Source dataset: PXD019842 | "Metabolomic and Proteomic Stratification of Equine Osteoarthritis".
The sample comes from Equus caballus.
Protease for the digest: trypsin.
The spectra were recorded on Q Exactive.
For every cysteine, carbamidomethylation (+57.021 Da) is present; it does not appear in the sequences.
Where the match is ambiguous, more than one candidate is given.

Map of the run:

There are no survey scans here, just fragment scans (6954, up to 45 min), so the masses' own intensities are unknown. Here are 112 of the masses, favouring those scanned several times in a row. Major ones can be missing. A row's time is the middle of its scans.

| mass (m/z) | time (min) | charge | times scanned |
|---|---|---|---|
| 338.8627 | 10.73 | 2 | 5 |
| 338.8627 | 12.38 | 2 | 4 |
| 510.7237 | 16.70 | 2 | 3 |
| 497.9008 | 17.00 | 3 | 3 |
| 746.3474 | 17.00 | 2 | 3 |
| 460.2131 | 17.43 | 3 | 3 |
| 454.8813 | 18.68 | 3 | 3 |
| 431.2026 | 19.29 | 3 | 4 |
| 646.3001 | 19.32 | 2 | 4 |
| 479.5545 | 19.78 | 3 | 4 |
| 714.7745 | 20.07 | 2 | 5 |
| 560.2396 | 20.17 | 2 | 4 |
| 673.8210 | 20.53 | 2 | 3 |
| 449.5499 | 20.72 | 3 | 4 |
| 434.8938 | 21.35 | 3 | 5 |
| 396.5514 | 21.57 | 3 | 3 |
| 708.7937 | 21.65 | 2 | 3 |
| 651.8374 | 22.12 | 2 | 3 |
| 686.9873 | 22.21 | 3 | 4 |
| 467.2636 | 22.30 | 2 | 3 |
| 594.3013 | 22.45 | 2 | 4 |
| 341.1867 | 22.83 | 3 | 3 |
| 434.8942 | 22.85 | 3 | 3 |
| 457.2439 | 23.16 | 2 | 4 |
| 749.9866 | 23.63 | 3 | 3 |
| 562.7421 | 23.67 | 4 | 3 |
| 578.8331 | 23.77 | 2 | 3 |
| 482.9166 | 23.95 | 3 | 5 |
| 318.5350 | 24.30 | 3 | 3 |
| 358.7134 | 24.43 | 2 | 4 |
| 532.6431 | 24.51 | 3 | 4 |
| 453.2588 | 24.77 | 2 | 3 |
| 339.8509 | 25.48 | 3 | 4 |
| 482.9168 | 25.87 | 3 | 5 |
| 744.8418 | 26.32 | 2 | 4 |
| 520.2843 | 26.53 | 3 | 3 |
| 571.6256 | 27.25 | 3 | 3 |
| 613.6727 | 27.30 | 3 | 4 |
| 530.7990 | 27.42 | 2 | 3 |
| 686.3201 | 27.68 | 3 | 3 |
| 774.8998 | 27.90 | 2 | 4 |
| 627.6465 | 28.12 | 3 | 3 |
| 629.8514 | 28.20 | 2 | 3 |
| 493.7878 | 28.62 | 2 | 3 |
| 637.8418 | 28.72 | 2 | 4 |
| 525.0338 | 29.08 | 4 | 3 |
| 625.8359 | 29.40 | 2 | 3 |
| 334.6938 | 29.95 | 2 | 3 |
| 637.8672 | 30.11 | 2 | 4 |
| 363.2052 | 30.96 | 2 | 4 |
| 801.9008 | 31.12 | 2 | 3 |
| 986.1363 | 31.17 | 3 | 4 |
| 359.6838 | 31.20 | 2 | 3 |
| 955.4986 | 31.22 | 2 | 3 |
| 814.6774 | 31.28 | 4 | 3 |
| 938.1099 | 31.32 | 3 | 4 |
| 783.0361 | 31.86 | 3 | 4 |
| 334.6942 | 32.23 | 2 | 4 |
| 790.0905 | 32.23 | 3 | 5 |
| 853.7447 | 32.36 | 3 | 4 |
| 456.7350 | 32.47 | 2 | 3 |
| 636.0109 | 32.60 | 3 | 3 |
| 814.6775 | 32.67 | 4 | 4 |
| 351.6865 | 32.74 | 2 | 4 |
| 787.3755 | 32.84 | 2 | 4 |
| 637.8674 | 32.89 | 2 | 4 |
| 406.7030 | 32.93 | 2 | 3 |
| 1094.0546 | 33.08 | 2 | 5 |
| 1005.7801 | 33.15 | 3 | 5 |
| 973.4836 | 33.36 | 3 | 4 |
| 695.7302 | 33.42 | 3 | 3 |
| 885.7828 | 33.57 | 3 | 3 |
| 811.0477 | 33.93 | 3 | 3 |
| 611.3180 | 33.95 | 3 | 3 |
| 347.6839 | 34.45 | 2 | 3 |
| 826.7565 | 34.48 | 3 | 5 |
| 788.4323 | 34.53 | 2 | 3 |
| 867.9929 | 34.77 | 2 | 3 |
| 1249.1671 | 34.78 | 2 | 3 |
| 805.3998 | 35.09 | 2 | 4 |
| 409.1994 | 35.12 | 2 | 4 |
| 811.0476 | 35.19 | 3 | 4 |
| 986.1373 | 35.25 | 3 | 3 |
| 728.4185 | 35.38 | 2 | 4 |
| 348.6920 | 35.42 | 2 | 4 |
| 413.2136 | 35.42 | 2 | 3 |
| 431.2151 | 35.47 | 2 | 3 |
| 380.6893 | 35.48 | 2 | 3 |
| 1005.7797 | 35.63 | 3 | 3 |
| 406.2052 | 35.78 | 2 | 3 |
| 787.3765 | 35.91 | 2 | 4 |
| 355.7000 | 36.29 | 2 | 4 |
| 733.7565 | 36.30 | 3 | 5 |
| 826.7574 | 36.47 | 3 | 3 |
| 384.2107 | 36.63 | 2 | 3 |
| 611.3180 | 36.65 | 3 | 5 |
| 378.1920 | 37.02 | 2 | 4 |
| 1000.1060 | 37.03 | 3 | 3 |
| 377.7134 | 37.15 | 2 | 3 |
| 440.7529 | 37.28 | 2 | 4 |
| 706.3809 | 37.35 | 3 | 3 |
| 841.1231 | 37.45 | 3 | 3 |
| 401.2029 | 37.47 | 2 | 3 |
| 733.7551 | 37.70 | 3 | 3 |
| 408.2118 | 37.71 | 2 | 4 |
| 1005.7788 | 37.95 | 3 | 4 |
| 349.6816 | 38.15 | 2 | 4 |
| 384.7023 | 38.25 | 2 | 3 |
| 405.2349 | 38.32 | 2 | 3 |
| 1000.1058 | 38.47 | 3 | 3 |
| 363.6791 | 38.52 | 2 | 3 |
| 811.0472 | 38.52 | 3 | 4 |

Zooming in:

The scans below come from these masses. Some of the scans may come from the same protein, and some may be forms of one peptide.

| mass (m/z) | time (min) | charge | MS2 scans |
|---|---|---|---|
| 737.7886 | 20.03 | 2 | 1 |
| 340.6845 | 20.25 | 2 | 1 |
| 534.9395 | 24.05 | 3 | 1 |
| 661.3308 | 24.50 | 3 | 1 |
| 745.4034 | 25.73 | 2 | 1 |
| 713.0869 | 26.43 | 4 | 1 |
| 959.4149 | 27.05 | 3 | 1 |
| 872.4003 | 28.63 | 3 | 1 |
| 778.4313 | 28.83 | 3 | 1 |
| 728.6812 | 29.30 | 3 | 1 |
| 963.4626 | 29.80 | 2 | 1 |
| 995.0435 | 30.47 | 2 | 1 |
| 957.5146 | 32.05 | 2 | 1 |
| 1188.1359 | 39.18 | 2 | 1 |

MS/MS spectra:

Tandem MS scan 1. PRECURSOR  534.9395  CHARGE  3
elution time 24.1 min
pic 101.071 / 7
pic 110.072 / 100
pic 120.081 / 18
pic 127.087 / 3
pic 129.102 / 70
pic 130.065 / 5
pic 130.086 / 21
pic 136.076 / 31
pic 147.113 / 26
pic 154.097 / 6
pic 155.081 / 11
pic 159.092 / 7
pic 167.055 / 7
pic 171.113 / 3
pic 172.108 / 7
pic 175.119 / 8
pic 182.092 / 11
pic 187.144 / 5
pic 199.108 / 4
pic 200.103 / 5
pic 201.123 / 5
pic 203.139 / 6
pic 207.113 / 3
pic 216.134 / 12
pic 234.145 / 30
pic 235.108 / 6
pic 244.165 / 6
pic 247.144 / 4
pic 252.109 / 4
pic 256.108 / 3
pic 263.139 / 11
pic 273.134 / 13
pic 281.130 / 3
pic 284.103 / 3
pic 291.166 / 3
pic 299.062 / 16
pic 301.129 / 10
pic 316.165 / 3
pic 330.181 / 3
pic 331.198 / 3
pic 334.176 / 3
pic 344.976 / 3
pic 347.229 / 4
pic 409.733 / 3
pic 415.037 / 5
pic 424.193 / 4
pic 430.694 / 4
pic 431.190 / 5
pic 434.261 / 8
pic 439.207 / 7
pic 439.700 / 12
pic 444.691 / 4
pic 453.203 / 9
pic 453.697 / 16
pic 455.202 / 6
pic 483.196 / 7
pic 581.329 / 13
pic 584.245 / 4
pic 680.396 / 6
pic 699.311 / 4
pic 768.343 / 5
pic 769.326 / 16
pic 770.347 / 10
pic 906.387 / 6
Possible peptides: {"QAYHTANHVFSLSK": 0.99}
Source protein: Alpha-2-macroglobulin (A2M, F6QAD8)
Marked peaks:
ion	m/z
a1+	101.07
immonium H	110.07
immonium F	120.08
y1-H2O+	129.10
y1-NH3+	130.09
immonium Y	136.08
y1+	147.11
a2+	172.11
b2-H2O+	182.09
b2+	200.10
internal SL	201.12
internal AY-CO	207.11
y2-H2O+	216.13
y2+	234.15
internal AY	235.11
internal VF	247.14
internal NH	252.11
internal YH-CO	273.13
y5++	291.17
internal YH	301.13
internal VFS-H2O	316.17
internal VFS	334.18
y3+	347.23
internal HTAN	424.19
y4+	434.26
b8-H2O++	453.20
b8-NH3++	453.70
b4-NH3+	483.20
y5+	581.33
b5-NH3+	584.25
y6+	680.40
b7-H2O+	768.34
b7-NH3+	769.33
b8-NH3+	906.39

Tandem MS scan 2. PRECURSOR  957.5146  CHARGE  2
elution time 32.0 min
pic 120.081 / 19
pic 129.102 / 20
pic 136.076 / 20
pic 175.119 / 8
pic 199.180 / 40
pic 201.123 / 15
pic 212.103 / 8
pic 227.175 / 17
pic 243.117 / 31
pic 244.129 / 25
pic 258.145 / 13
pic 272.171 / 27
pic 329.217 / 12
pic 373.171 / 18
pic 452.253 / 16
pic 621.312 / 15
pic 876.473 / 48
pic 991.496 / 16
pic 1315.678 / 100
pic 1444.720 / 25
Possible peptides: {"ILSGVEPNLDAALYWPR": 0.99}
Source protein: Matrix metalloproteinase-19 (MMP19, A0A9L0TG68)
Marked peaks:
ion	m/z
immonium Y	136.08
y1+	175.12
a2+	199.18
internal LS	201.12
internal PN	212.10
b2+	227.18
internal SGV	244.13
internal LSG	258.15
y2+	272.17
internal SGVE	373.17
y4+	621.31
y7+	876.47
y8+	991.50
y11+	1315.68
y12+	1444.72

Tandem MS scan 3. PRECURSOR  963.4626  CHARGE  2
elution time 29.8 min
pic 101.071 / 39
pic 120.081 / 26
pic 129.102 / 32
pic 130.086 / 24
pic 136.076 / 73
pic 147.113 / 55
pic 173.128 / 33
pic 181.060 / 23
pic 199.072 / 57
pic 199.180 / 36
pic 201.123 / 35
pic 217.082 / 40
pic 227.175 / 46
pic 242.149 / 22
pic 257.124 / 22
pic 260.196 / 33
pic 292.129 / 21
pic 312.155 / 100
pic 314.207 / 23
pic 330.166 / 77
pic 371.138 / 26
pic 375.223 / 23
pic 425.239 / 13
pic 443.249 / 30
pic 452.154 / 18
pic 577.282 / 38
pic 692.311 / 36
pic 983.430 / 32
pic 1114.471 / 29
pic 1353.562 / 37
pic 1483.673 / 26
Possible peptides: {"ESLLLQQMYQDSDDLK": 0.99}
Source protein: Spectrin alpha, erythrocytic 1 (SPTA1, F6ZK25)
Marked peaks:
ion	m/z
immonium Q	101.07
y1-H2O+	129.10
y1-NH3+	130.09
immonium Y	136.08
y1+	147.11
internal SL-CO	173.13
b2-H2O+	199.07
internal LL-CO	199.18
internal SL	201.12
b2+	217.08
internal LL	227.18
internal LQ	242.15
internal QQ	257.12
y2+	260.20
internal YQ	292.13
b3-H2O+	312.16
internal SLL	314.21
b3+	330.17
y3+	375.22
b4-H2O+	425.24
b4+	443.25
y5+	577.28
y6+	692.31
y8+	983.43
y9+	1114.47
y11-NH3+	1353.56
y12+	1483.67

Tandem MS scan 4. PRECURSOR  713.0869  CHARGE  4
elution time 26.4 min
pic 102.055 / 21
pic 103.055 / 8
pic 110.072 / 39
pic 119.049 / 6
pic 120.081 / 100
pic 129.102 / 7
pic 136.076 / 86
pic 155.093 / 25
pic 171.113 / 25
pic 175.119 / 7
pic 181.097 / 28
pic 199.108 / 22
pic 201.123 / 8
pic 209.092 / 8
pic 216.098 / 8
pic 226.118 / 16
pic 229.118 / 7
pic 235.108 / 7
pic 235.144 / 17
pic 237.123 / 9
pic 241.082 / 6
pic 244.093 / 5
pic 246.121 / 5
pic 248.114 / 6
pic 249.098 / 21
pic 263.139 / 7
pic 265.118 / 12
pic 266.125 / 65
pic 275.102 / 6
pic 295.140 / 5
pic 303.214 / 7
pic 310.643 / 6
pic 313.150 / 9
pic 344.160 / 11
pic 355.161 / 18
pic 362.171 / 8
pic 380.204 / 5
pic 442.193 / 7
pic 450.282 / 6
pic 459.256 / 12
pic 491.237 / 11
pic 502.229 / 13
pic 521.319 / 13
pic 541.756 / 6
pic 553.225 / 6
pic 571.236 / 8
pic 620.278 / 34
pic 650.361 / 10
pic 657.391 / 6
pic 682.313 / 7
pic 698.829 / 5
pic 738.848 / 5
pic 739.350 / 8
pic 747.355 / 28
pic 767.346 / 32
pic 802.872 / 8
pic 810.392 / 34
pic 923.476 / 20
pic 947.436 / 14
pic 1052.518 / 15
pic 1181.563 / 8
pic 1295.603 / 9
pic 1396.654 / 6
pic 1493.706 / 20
Possible peptides: {"HQPQEFPTYVEPTNEEICEAFRK": 0.99}
Source protein: Vitamin D-binding protein (GC, F6T0P6)
Marked peaks:
ion	m/z
immonium E	102.06
immonium H	110.07
immonium F	120.08
y1-H2O+	129.10
immonium Y	136.08
internal PT-CO	171.11
internal PT-H2O	181.10
internal PT	199.11
internal VE-CO	201.12
internal TN	216.10
internal QP	226.12
internal VE	229.12
internal YV-CO	235.14
internal TY-CO	237.12
internal NE	244.09
b4++	246.12
b2-H2O+	248.11
b2-NH3+	249.10
internal YV	263.14
internal TY	265.12
b2+	266.13
internal PTN-H2O	295.14
y2+	303.21
b5++	310.64
internal PTN	313.15
internal PTY-H2O	344.16
internal PQE	355.16
internal PTY	362.17
internal EPTN	442.19
y3+	450.28
b4+	491.24
internal PQEF	502.23
y4+	521.32
internal PTNEE	571.24
b5+	620.28
y5+	650.36
y11++	698.83
y12-NH3++	738.85
a6+	739.35
y12++	747.36
b6+	767.35
y13-H2O++	802.87
y6+	810.39
y7+	923.48
b8-H2O+	947.44
y8+	1052.52
y9+	1181.56
y10+	1295.60
y11+	1396.65
y12+	1493.71

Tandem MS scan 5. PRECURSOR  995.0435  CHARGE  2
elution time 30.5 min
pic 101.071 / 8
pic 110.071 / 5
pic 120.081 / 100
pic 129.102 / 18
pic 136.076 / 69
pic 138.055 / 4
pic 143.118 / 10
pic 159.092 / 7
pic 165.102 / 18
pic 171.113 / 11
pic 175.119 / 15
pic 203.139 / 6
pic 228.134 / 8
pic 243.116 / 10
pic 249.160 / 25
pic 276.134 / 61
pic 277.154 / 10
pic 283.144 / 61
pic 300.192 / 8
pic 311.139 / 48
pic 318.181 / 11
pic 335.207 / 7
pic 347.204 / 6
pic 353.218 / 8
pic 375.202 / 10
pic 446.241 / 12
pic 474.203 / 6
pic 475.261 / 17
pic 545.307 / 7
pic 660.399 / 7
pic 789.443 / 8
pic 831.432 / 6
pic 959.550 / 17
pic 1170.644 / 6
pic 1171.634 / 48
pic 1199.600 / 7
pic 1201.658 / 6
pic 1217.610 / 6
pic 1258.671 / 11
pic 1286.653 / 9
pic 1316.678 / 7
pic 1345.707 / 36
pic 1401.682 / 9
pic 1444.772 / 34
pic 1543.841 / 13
Possible peptides: {"GIFQVVSGGTVLQLDRGDK": 0.99}
Source protein: Complement C1q subcomponent subunit A (C1QA, A0A9L0RPF6)
Marked peaks:
ion	m/z
immonium Q	101.07
immonium F	120.08
y1-H2O+	129.10
a2+	143.12
b2+	171.11
b3+	318.18
internal FQV	375.20
b4+	446.24
y4+	475.26
b5+	545.31
y7+	831.43
y11+	1201.66
y12+	1258.67
y13+	1345.71
y14+	1444.77
y15+	1543.84
Probable co-eluting peptide: FYYIDDPNGLEVTITAR/2 at m/z 994.00, with y1+ 175.12, b2+ 311.14, y3+ 347.20, b3+ 474.20, y6+ 660.40, y7+ 789.44, y9+ 959.55, y11+ 1170.64

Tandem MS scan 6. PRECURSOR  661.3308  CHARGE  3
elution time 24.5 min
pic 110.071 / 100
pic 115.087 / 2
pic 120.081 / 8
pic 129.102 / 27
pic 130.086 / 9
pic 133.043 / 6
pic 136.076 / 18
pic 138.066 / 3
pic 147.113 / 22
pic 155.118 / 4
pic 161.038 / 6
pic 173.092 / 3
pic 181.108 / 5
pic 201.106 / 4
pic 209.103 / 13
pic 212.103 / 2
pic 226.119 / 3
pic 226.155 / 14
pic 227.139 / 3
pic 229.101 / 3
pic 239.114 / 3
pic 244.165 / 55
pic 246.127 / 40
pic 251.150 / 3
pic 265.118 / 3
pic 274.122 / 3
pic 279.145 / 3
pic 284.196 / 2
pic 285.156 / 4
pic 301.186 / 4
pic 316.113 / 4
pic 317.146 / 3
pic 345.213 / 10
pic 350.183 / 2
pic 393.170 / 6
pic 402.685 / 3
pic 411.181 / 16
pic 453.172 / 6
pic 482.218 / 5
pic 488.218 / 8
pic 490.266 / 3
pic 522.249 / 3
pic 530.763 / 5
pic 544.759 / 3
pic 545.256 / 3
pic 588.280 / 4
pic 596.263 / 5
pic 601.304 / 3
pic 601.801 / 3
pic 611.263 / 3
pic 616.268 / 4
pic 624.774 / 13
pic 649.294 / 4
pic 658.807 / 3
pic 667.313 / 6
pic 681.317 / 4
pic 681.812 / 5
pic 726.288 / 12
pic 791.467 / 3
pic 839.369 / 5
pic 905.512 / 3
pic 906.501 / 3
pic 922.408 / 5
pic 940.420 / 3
Possible peptides: {"CIHAEDITHNGIIYTPK": 0.99}
Source protein: Pregnancy zone protein (LOC100061763, F6REX3)
Marked peaks:
ion	m/z
immonium H	110.07
y1-H2O+	129.10
y1-NH3+	130.09
a1+	133.04
immonium Y	136.08
y1+	147.11
internal HA-CO	181.11
internal HA	209.10
y2-H2O+	226.16
y2-NH3+	227.14
internal TH	239.11
y2+	244.17
a2+	246.13
internal IH	251.15
internal YT	265.12
b2+	274.12
internal GII	284.20
internal NGI	285.16
internal AED	316.11
y3+	345.21
b3-H2O+	393.17
b3+	411.18
internal HAED	453.17
b4+	482.22
y4-H2O+	490.27
b10++	596.26
b5+	611.26
b11-NH3++	616.27
b11++	624.77
b12++	681.32
b6+	726.29
y7+	791.47
b7+	839.37
y8+	905.51
b8-H2O+	922.41
b8+	940.42

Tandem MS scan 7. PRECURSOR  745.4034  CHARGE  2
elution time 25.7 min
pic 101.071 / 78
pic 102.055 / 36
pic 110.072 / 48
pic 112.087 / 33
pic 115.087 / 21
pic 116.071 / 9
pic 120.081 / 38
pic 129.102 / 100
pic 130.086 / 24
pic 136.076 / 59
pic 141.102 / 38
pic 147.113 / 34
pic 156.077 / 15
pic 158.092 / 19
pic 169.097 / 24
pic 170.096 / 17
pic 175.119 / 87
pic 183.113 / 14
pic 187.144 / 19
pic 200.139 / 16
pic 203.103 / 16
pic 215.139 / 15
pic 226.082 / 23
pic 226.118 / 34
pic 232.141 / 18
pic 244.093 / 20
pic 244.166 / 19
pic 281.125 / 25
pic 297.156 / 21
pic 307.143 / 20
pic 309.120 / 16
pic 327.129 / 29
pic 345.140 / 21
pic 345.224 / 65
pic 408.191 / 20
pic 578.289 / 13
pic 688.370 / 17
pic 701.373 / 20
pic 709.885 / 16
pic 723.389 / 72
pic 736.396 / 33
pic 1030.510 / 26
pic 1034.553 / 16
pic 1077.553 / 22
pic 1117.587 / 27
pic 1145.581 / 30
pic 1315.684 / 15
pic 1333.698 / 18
Possible peptides: {"APQVSTPTLVEIGR with a sodium ion in place of a proton (+21.982 Da); the site is not settled": 0.40}
Source protein: Albumin (ALB, P35747), if the peptide is right
Marked peaks:
ion	m/z
immonium Q	101.07
immonium R-NH3	112.09
a2+	141.10
y1-NH3+	158.09
b2+	169.10
y1+	175.12
y2+	232.14
b3+	297.16
y3+	345.22
y5-NH3+	578.29
y13-NH3++	701.37
y13++	709.89
p-H2O++	736.40
y10-NH3+	1077.55
a11+	1117.59
b11+	1145.58
b13+	1315.68

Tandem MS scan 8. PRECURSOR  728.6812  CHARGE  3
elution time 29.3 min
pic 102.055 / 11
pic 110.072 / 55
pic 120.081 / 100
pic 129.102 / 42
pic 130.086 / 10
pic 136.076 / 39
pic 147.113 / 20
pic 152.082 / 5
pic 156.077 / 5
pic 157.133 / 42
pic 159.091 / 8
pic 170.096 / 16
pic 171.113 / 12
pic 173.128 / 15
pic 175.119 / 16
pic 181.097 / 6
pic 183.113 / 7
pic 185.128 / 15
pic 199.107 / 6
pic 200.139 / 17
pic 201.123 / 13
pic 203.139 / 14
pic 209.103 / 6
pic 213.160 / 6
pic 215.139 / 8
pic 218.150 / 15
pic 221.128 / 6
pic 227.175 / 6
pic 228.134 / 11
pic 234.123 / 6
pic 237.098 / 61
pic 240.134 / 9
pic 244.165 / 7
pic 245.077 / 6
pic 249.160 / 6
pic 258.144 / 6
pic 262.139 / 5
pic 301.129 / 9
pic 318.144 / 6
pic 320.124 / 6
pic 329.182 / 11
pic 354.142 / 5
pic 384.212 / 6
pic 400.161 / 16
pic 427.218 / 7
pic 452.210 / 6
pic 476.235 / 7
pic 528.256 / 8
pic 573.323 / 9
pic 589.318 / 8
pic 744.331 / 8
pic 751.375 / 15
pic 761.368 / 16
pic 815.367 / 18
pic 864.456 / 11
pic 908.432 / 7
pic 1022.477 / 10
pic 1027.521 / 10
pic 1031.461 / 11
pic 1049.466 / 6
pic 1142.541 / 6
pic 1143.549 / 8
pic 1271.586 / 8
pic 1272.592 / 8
Possible peptides: {"NLYHSEAFSINFGDIEEAK": 0.99}
Source protein: a variant or close relative of Serpin family A member 1 (SERPINA1, A0A5F5PRE7)
Marked peaks:
ion	m/z
immonium E	102.06
immonium H	110.07
immonium F	120.08
y1-H2O+	129.10
y1-NH3+	130.09
immonium Y	136.08
y1+	147.11
a2+	200.14
y2-NH3+	201.12
y2+	218.15
b2+	228.13
internal YH	301.13
internal FGD	320.12
y3-H2O+	329.18
internal HSE	354.14
y4+	476.24
b4+	528.26
y5+	589.32
b6+	744.33
y7+	761.37
b7+	815.37
y8+	908.43
y9+	1022.48
b9-H2O+	1031.46
b9+	1049.47

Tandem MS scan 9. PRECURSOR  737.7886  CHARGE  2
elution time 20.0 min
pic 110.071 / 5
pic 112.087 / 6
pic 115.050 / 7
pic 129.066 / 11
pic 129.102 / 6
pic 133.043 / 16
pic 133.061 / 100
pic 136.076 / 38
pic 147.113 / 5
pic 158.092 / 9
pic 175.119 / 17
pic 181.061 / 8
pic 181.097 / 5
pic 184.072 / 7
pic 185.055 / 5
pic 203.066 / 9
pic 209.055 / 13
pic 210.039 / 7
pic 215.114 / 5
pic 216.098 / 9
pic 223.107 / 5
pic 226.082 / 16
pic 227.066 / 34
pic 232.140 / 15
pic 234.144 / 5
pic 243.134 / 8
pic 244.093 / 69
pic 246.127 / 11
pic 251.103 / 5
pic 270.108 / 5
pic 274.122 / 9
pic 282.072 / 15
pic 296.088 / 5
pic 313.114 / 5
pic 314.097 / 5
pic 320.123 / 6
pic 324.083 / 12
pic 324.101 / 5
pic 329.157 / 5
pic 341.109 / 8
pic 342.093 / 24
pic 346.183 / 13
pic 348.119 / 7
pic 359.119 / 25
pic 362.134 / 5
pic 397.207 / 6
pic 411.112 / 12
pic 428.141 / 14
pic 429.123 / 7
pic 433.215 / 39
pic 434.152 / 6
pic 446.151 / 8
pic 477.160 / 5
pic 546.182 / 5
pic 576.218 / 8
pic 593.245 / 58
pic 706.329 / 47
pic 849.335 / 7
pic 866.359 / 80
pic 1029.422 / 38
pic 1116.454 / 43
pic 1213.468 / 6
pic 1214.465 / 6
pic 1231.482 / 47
Possible peptides: {"DQDSYCLCSNGR": 0.99}
Source protein: Alpha-2-macroglobulin (A2M, F6QAD8)
Marked peaks:
ion	m/z
immonium R-NH3	112.09
immonium C(cam)	133.04
immonium Y	136.08
y1-NH3+	158.09
y1+	175.12
internal DS-H2O	185.06
internal DS	203.07
y2-NH3+	215.11
a2+	216.10
internal SY-CO	223.11
b2-H2O+	226.08
b2-NH3+	227.07
y2+	232.14
b2+	244.09
internal CL-CO	246.13
internal SY	251.10
internal CL	274.12
internal YC	324.10
y3-NH3+	329.16
b3-H2O+	341.11
b3-NH3+	342.09
y3+	346.18
b3+	359.12
b4-H2O+	428.14
b4-NH3+	429.12
y4+	433.22
internal CLC	434.15
b4+	446.15
y5-NH3+	576.22
y5+	593.25
y6+	706.33
y7-NH3+	849.34
y7+	866.36
y8+	1029.42
y9+	1116.45
y10-H2O+	1213.47
y10-NH3+	1214.47
y10+	1231.48

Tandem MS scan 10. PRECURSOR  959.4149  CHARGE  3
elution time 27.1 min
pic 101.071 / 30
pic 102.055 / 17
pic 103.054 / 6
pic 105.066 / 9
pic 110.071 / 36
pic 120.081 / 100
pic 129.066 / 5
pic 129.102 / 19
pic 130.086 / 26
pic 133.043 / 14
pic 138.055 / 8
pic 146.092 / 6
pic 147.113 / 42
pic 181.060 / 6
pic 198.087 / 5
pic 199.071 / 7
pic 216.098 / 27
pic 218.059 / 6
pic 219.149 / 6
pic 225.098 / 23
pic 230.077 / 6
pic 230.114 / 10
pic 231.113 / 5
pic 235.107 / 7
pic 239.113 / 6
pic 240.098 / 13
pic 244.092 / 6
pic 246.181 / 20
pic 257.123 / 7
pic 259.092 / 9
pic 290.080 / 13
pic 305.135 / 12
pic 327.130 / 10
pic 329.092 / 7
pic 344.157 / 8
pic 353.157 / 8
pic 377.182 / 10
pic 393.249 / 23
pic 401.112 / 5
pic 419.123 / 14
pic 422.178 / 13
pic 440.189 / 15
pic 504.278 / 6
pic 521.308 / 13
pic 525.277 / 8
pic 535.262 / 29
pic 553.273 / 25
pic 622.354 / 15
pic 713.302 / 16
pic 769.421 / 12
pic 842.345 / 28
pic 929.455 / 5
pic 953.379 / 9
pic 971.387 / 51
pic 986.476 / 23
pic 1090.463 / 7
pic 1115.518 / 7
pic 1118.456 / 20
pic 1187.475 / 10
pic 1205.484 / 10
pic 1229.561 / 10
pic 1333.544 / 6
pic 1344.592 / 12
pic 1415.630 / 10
Possible peptides: {"HSQSICEEFSQQADNEGCFTQFVK": 0.99}
Source protein: Pregnancy zone protein (LOC100061763, F6REX3)
Marked peaks:
ion	m/z
immonium Q	101.07
immonium E	102.06
immonium H	110.07
immonium F	120.08
y1-H2O+	129.10
y1-NH3+	130.09
immonium C(cam)	133.04
y1+	147.11
internal SQ-H2O	198.09
internal SQ	216.10
internal GC	218.06
b2+	225.10
internal DN	230.08
internal TQ	230.11
internal FS	235.11
internal NE	244.09
y2+	246.18
internal QQ	257.12
internal EE	259.09
internal CE	290.08
internal SQQ	344.16
b3+	353.16
internal FTQ	377.18
y3+	393.25
internal CEE-H2O	401.11
internal CEE	419.12
b4-H2O+	422.18
b4+	440.19
y4-NH3+	504.28
y4+	521.31
a5+	525.28
b5-H2O+	535.26
b5+	553.27
y5+	622.35
b6+	713.30
y6+	769.42
b7+	842.35
y7+	929.46
b8-H2O+	953.38
b8+	971.39
y8+	986.48
a9+	1090.46
y9+	1115.52
b9+	1118.46
b10-H2O+	1187.48
b10+	1205.48
y10+	1229.56
b11+	1333.54
y11+	1344.59
y12+	1415.63

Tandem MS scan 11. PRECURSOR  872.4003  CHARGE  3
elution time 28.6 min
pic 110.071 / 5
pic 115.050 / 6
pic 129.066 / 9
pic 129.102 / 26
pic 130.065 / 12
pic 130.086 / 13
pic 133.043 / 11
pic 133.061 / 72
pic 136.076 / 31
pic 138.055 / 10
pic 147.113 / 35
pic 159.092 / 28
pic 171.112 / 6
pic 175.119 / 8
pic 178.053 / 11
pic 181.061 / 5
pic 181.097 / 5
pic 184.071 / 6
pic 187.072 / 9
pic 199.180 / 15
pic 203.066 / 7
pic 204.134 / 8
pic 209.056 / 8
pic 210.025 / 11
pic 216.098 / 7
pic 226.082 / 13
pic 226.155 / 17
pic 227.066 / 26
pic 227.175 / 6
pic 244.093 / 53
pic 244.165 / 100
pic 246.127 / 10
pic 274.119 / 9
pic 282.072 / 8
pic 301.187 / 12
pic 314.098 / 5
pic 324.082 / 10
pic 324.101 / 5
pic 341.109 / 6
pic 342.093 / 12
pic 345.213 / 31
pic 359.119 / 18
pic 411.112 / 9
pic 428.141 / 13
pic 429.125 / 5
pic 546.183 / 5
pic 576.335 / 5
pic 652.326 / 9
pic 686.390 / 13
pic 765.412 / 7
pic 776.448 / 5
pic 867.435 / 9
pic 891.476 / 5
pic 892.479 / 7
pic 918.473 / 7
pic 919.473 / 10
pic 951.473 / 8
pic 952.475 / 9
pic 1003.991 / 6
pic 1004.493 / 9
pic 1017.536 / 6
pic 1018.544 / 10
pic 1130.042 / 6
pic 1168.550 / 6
Possible peptides: {"DQDSYCLCSN[+0.9840]GRQTVSWLVTPK": 0.85}
Source protein: Alpha-2-macroglobulin (A2M, F6QAD8)
Marked peaks:
ion	m/z
y1-H2O+	129.10
y1-NH3+	130.09
immonium C(cam)	133.04
immonium Y	136.08
y1+	147.11
immonium W	159.09
internal DS	203.07
a2+	216.10
b2-H2O+	226.08
y2-H2O+	226.16
b2-NH3+	227.07
b2+	244.09
y2+	244.17
internal SW	274.12
internal YC	324.10
b3-H2O+	341.11
b3-NH3+	342.09
y3+	345.21
b3+	359.12
b4-H2O+	428.14
b4-NH3+	429.13
y12++	686.39
y15++	867.44
y17++	1003.99
y17++ iso1	1004.49

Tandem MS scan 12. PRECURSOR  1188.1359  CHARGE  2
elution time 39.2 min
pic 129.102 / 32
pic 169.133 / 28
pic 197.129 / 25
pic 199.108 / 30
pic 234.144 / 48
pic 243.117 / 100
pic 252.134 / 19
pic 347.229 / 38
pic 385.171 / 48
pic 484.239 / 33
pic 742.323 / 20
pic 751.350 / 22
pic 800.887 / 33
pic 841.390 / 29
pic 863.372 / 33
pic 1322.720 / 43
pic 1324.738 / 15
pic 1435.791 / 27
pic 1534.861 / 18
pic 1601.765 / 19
Possible peptides: {"VPTADLEDVLPLAEDITTILSK with a sodium ion in place of a proton (+21.982 Da) (unlocalised)": 0.40}
Source protein: Vitamin D-binding protein (GC, F6T0P6), if the peptide is right
Marked peaks:
ion	m/z
y1-H2O+	129.10
a2+	169.13
b2+	197.13
internal PT	199.11
y2+	234.14
y3+	347.23
internal PTAD	385.17
b5+	484.24
b8+	841.39
y12+	1322.72
y13+	1435.79
y14+	1534.86

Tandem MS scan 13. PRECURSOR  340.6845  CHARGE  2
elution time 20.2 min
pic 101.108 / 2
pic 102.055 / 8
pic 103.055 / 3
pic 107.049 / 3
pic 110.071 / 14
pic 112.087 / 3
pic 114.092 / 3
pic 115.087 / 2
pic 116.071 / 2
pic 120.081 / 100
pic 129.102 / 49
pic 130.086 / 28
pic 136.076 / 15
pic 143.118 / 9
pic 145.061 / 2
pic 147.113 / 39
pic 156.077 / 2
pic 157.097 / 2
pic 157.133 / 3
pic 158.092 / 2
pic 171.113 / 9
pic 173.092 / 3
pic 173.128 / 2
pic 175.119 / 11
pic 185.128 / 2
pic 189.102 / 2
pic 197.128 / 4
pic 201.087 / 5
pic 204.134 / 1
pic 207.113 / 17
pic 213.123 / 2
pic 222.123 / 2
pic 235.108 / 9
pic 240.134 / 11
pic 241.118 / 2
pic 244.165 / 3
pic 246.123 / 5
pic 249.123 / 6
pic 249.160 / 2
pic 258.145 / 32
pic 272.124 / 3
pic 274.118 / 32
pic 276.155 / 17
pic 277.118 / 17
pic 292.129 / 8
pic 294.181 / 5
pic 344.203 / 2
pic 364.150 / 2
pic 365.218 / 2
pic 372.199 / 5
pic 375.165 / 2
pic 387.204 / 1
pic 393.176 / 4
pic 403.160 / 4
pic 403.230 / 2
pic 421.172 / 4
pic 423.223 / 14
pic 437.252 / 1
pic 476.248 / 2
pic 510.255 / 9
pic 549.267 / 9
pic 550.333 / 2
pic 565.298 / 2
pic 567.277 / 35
Possible peptides: {"LGSFGSI": 0.98}
Source protein: Filamin C (FLNC, A0A3Q2HZB0)
Marked peaks:
ion	m/z
y1-H2O+	114.09
immonium F	120.08
a2+	143.12
internal GS	145.06
b2+	171.11
internal SF-CO	207.11
internal SF	235.11
b3-H2O+	240.13
b3+	258.15
internal GSF-H2O	274.12
y3+	276.16
internal GSF	292.13
b4-H2O+	387.20
y4+	423.22
y5+	510.26
b6+	549.27
y6+	567.28

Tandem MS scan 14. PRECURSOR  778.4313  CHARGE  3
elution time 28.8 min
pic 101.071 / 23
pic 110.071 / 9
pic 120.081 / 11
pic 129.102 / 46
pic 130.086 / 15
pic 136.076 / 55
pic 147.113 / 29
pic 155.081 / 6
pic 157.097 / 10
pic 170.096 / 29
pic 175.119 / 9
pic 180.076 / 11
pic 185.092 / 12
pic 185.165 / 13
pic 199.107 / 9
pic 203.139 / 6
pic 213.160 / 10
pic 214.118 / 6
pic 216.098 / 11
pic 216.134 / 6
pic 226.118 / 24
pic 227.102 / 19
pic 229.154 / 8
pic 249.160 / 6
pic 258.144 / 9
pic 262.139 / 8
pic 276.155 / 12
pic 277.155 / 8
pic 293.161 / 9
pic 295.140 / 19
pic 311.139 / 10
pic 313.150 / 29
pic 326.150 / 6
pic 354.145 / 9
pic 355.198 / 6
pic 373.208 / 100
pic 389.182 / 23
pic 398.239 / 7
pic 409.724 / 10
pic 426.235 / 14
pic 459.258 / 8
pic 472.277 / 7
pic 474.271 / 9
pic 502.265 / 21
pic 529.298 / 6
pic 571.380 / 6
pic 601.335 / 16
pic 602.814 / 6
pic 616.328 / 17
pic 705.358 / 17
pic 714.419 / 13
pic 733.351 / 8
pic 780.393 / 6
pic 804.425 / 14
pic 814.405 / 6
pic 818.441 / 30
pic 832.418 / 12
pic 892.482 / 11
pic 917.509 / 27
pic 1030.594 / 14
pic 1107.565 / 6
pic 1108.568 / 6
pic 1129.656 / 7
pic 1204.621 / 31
Possible peptides: {"TSKPQYLVLVPSQLYSGVPEK": 0.99}
Source protein: Pregnancy zone protein (LOC100061763, F6REX3)
Marked peaks:
ion	m/z
immonium Q	101.07
y1-H2O+	129.10
y1-NH3+	130.09
immonium Y	136.08
y1+	147.11
internal GV	157.10
internal PS	185.09
internal LV-CO	185.17
b4-NH3++	199.11
internal LV	213.16
internal SQ	216.10
internal SK	216.13
internal PQ	226.12
internal PE	227.10
internal YL-CO	249.16
y2-H2O+	258.14
y2+	276.16
internal YL	277.16
internal PSQ-H2O	295.14
internal PSQ	313.15
y3-H2O+	355.20
y3+	373.21
internal PQY	389.18
b7++	409.72
internal PSQL	426.24
b8++	459.26
y4+	472.28
internal PQYL	502.27
y5+	529.30
internal PQYLV	601.34
y11++	602.81
y6+	616.33
b6+	705.36
internal PQYLVL	714.42
b7+	818.44
y8+	892.48
b8+	917.51
b9+	1030.59
y10+	1107.57
y10+ iso1	1108.57
b10+	1129.66
y11+	1204.62

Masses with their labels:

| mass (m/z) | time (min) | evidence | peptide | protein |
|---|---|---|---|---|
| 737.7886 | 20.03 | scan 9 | DQDSYCLCSNGR | A2M |
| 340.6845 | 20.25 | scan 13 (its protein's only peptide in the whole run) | LGSFGSI | FLNC (rests on one peptide) |
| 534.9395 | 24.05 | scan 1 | QAYHTANHVFSLSK | A2M |
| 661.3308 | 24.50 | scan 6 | CIHAEDITHNGIIYTPK | Pregnancy zone protein (F6REX3) |
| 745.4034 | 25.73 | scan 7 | APQVSTPTLVEIGR, carrying a sodium ion in place of a proton (+21.982 Da) at an undetermined site (only a guess) | ALB, if the peptide is right |
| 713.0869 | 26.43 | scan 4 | HQPQEFPTYVEPTNEEICEAFRK | Vitamin D-binding protein (F6T0P6) |
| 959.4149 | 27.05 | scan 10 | HSQSICEEFSQQADNEGCFTQFVK | Pregnancy zone protein (F6REX3) |
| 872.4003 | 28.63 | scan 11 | DQDSYCLCSN[+0.9840]GRQTVSWLVTPK | A2M |
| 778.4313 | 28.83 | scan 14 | TSKPQYLVLVPSQLYSGVPEK | Pregnancy zone protein (F6REX3) |
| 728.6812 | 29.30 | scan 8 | NLYHSEAFSINFGDIEEAK | a variant or close relative of SERPINA1 |
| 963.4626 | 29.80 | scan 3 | ESLLLQQMYQDSDDLK | SPTA1 |
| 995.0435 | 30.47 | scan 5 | GIFQVVSGGTVLQLDRGDK | C1QA |
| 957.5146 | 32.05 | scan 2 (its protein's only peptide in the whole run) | ILSGVEPNLDAALYWPR | MMP19 (rests on one peptide) |
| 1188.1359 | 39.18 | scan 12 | VPTADLEDVLPLAEDITTILSK with a sodium ion in place of a proton (+21.982 Da) (unlocalised) (only a guess) | Vitamin D-binding protein (F6T0P6), if the peptide is right |

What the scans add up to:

- Scans 1, 9 and 11: 3 peptides of Alpha-2-macroglobulin (A2M, F6QAD8). These scans cover residues 445-458 and 837-858 of its 1467 residues.
- Scans 6, 10 and 14: 3 peptides of Pregnancy zone protein (LOC100061763, F6REX3). These scans cover residues 25-45, 280-303 and 641-657 of its 1477 residues.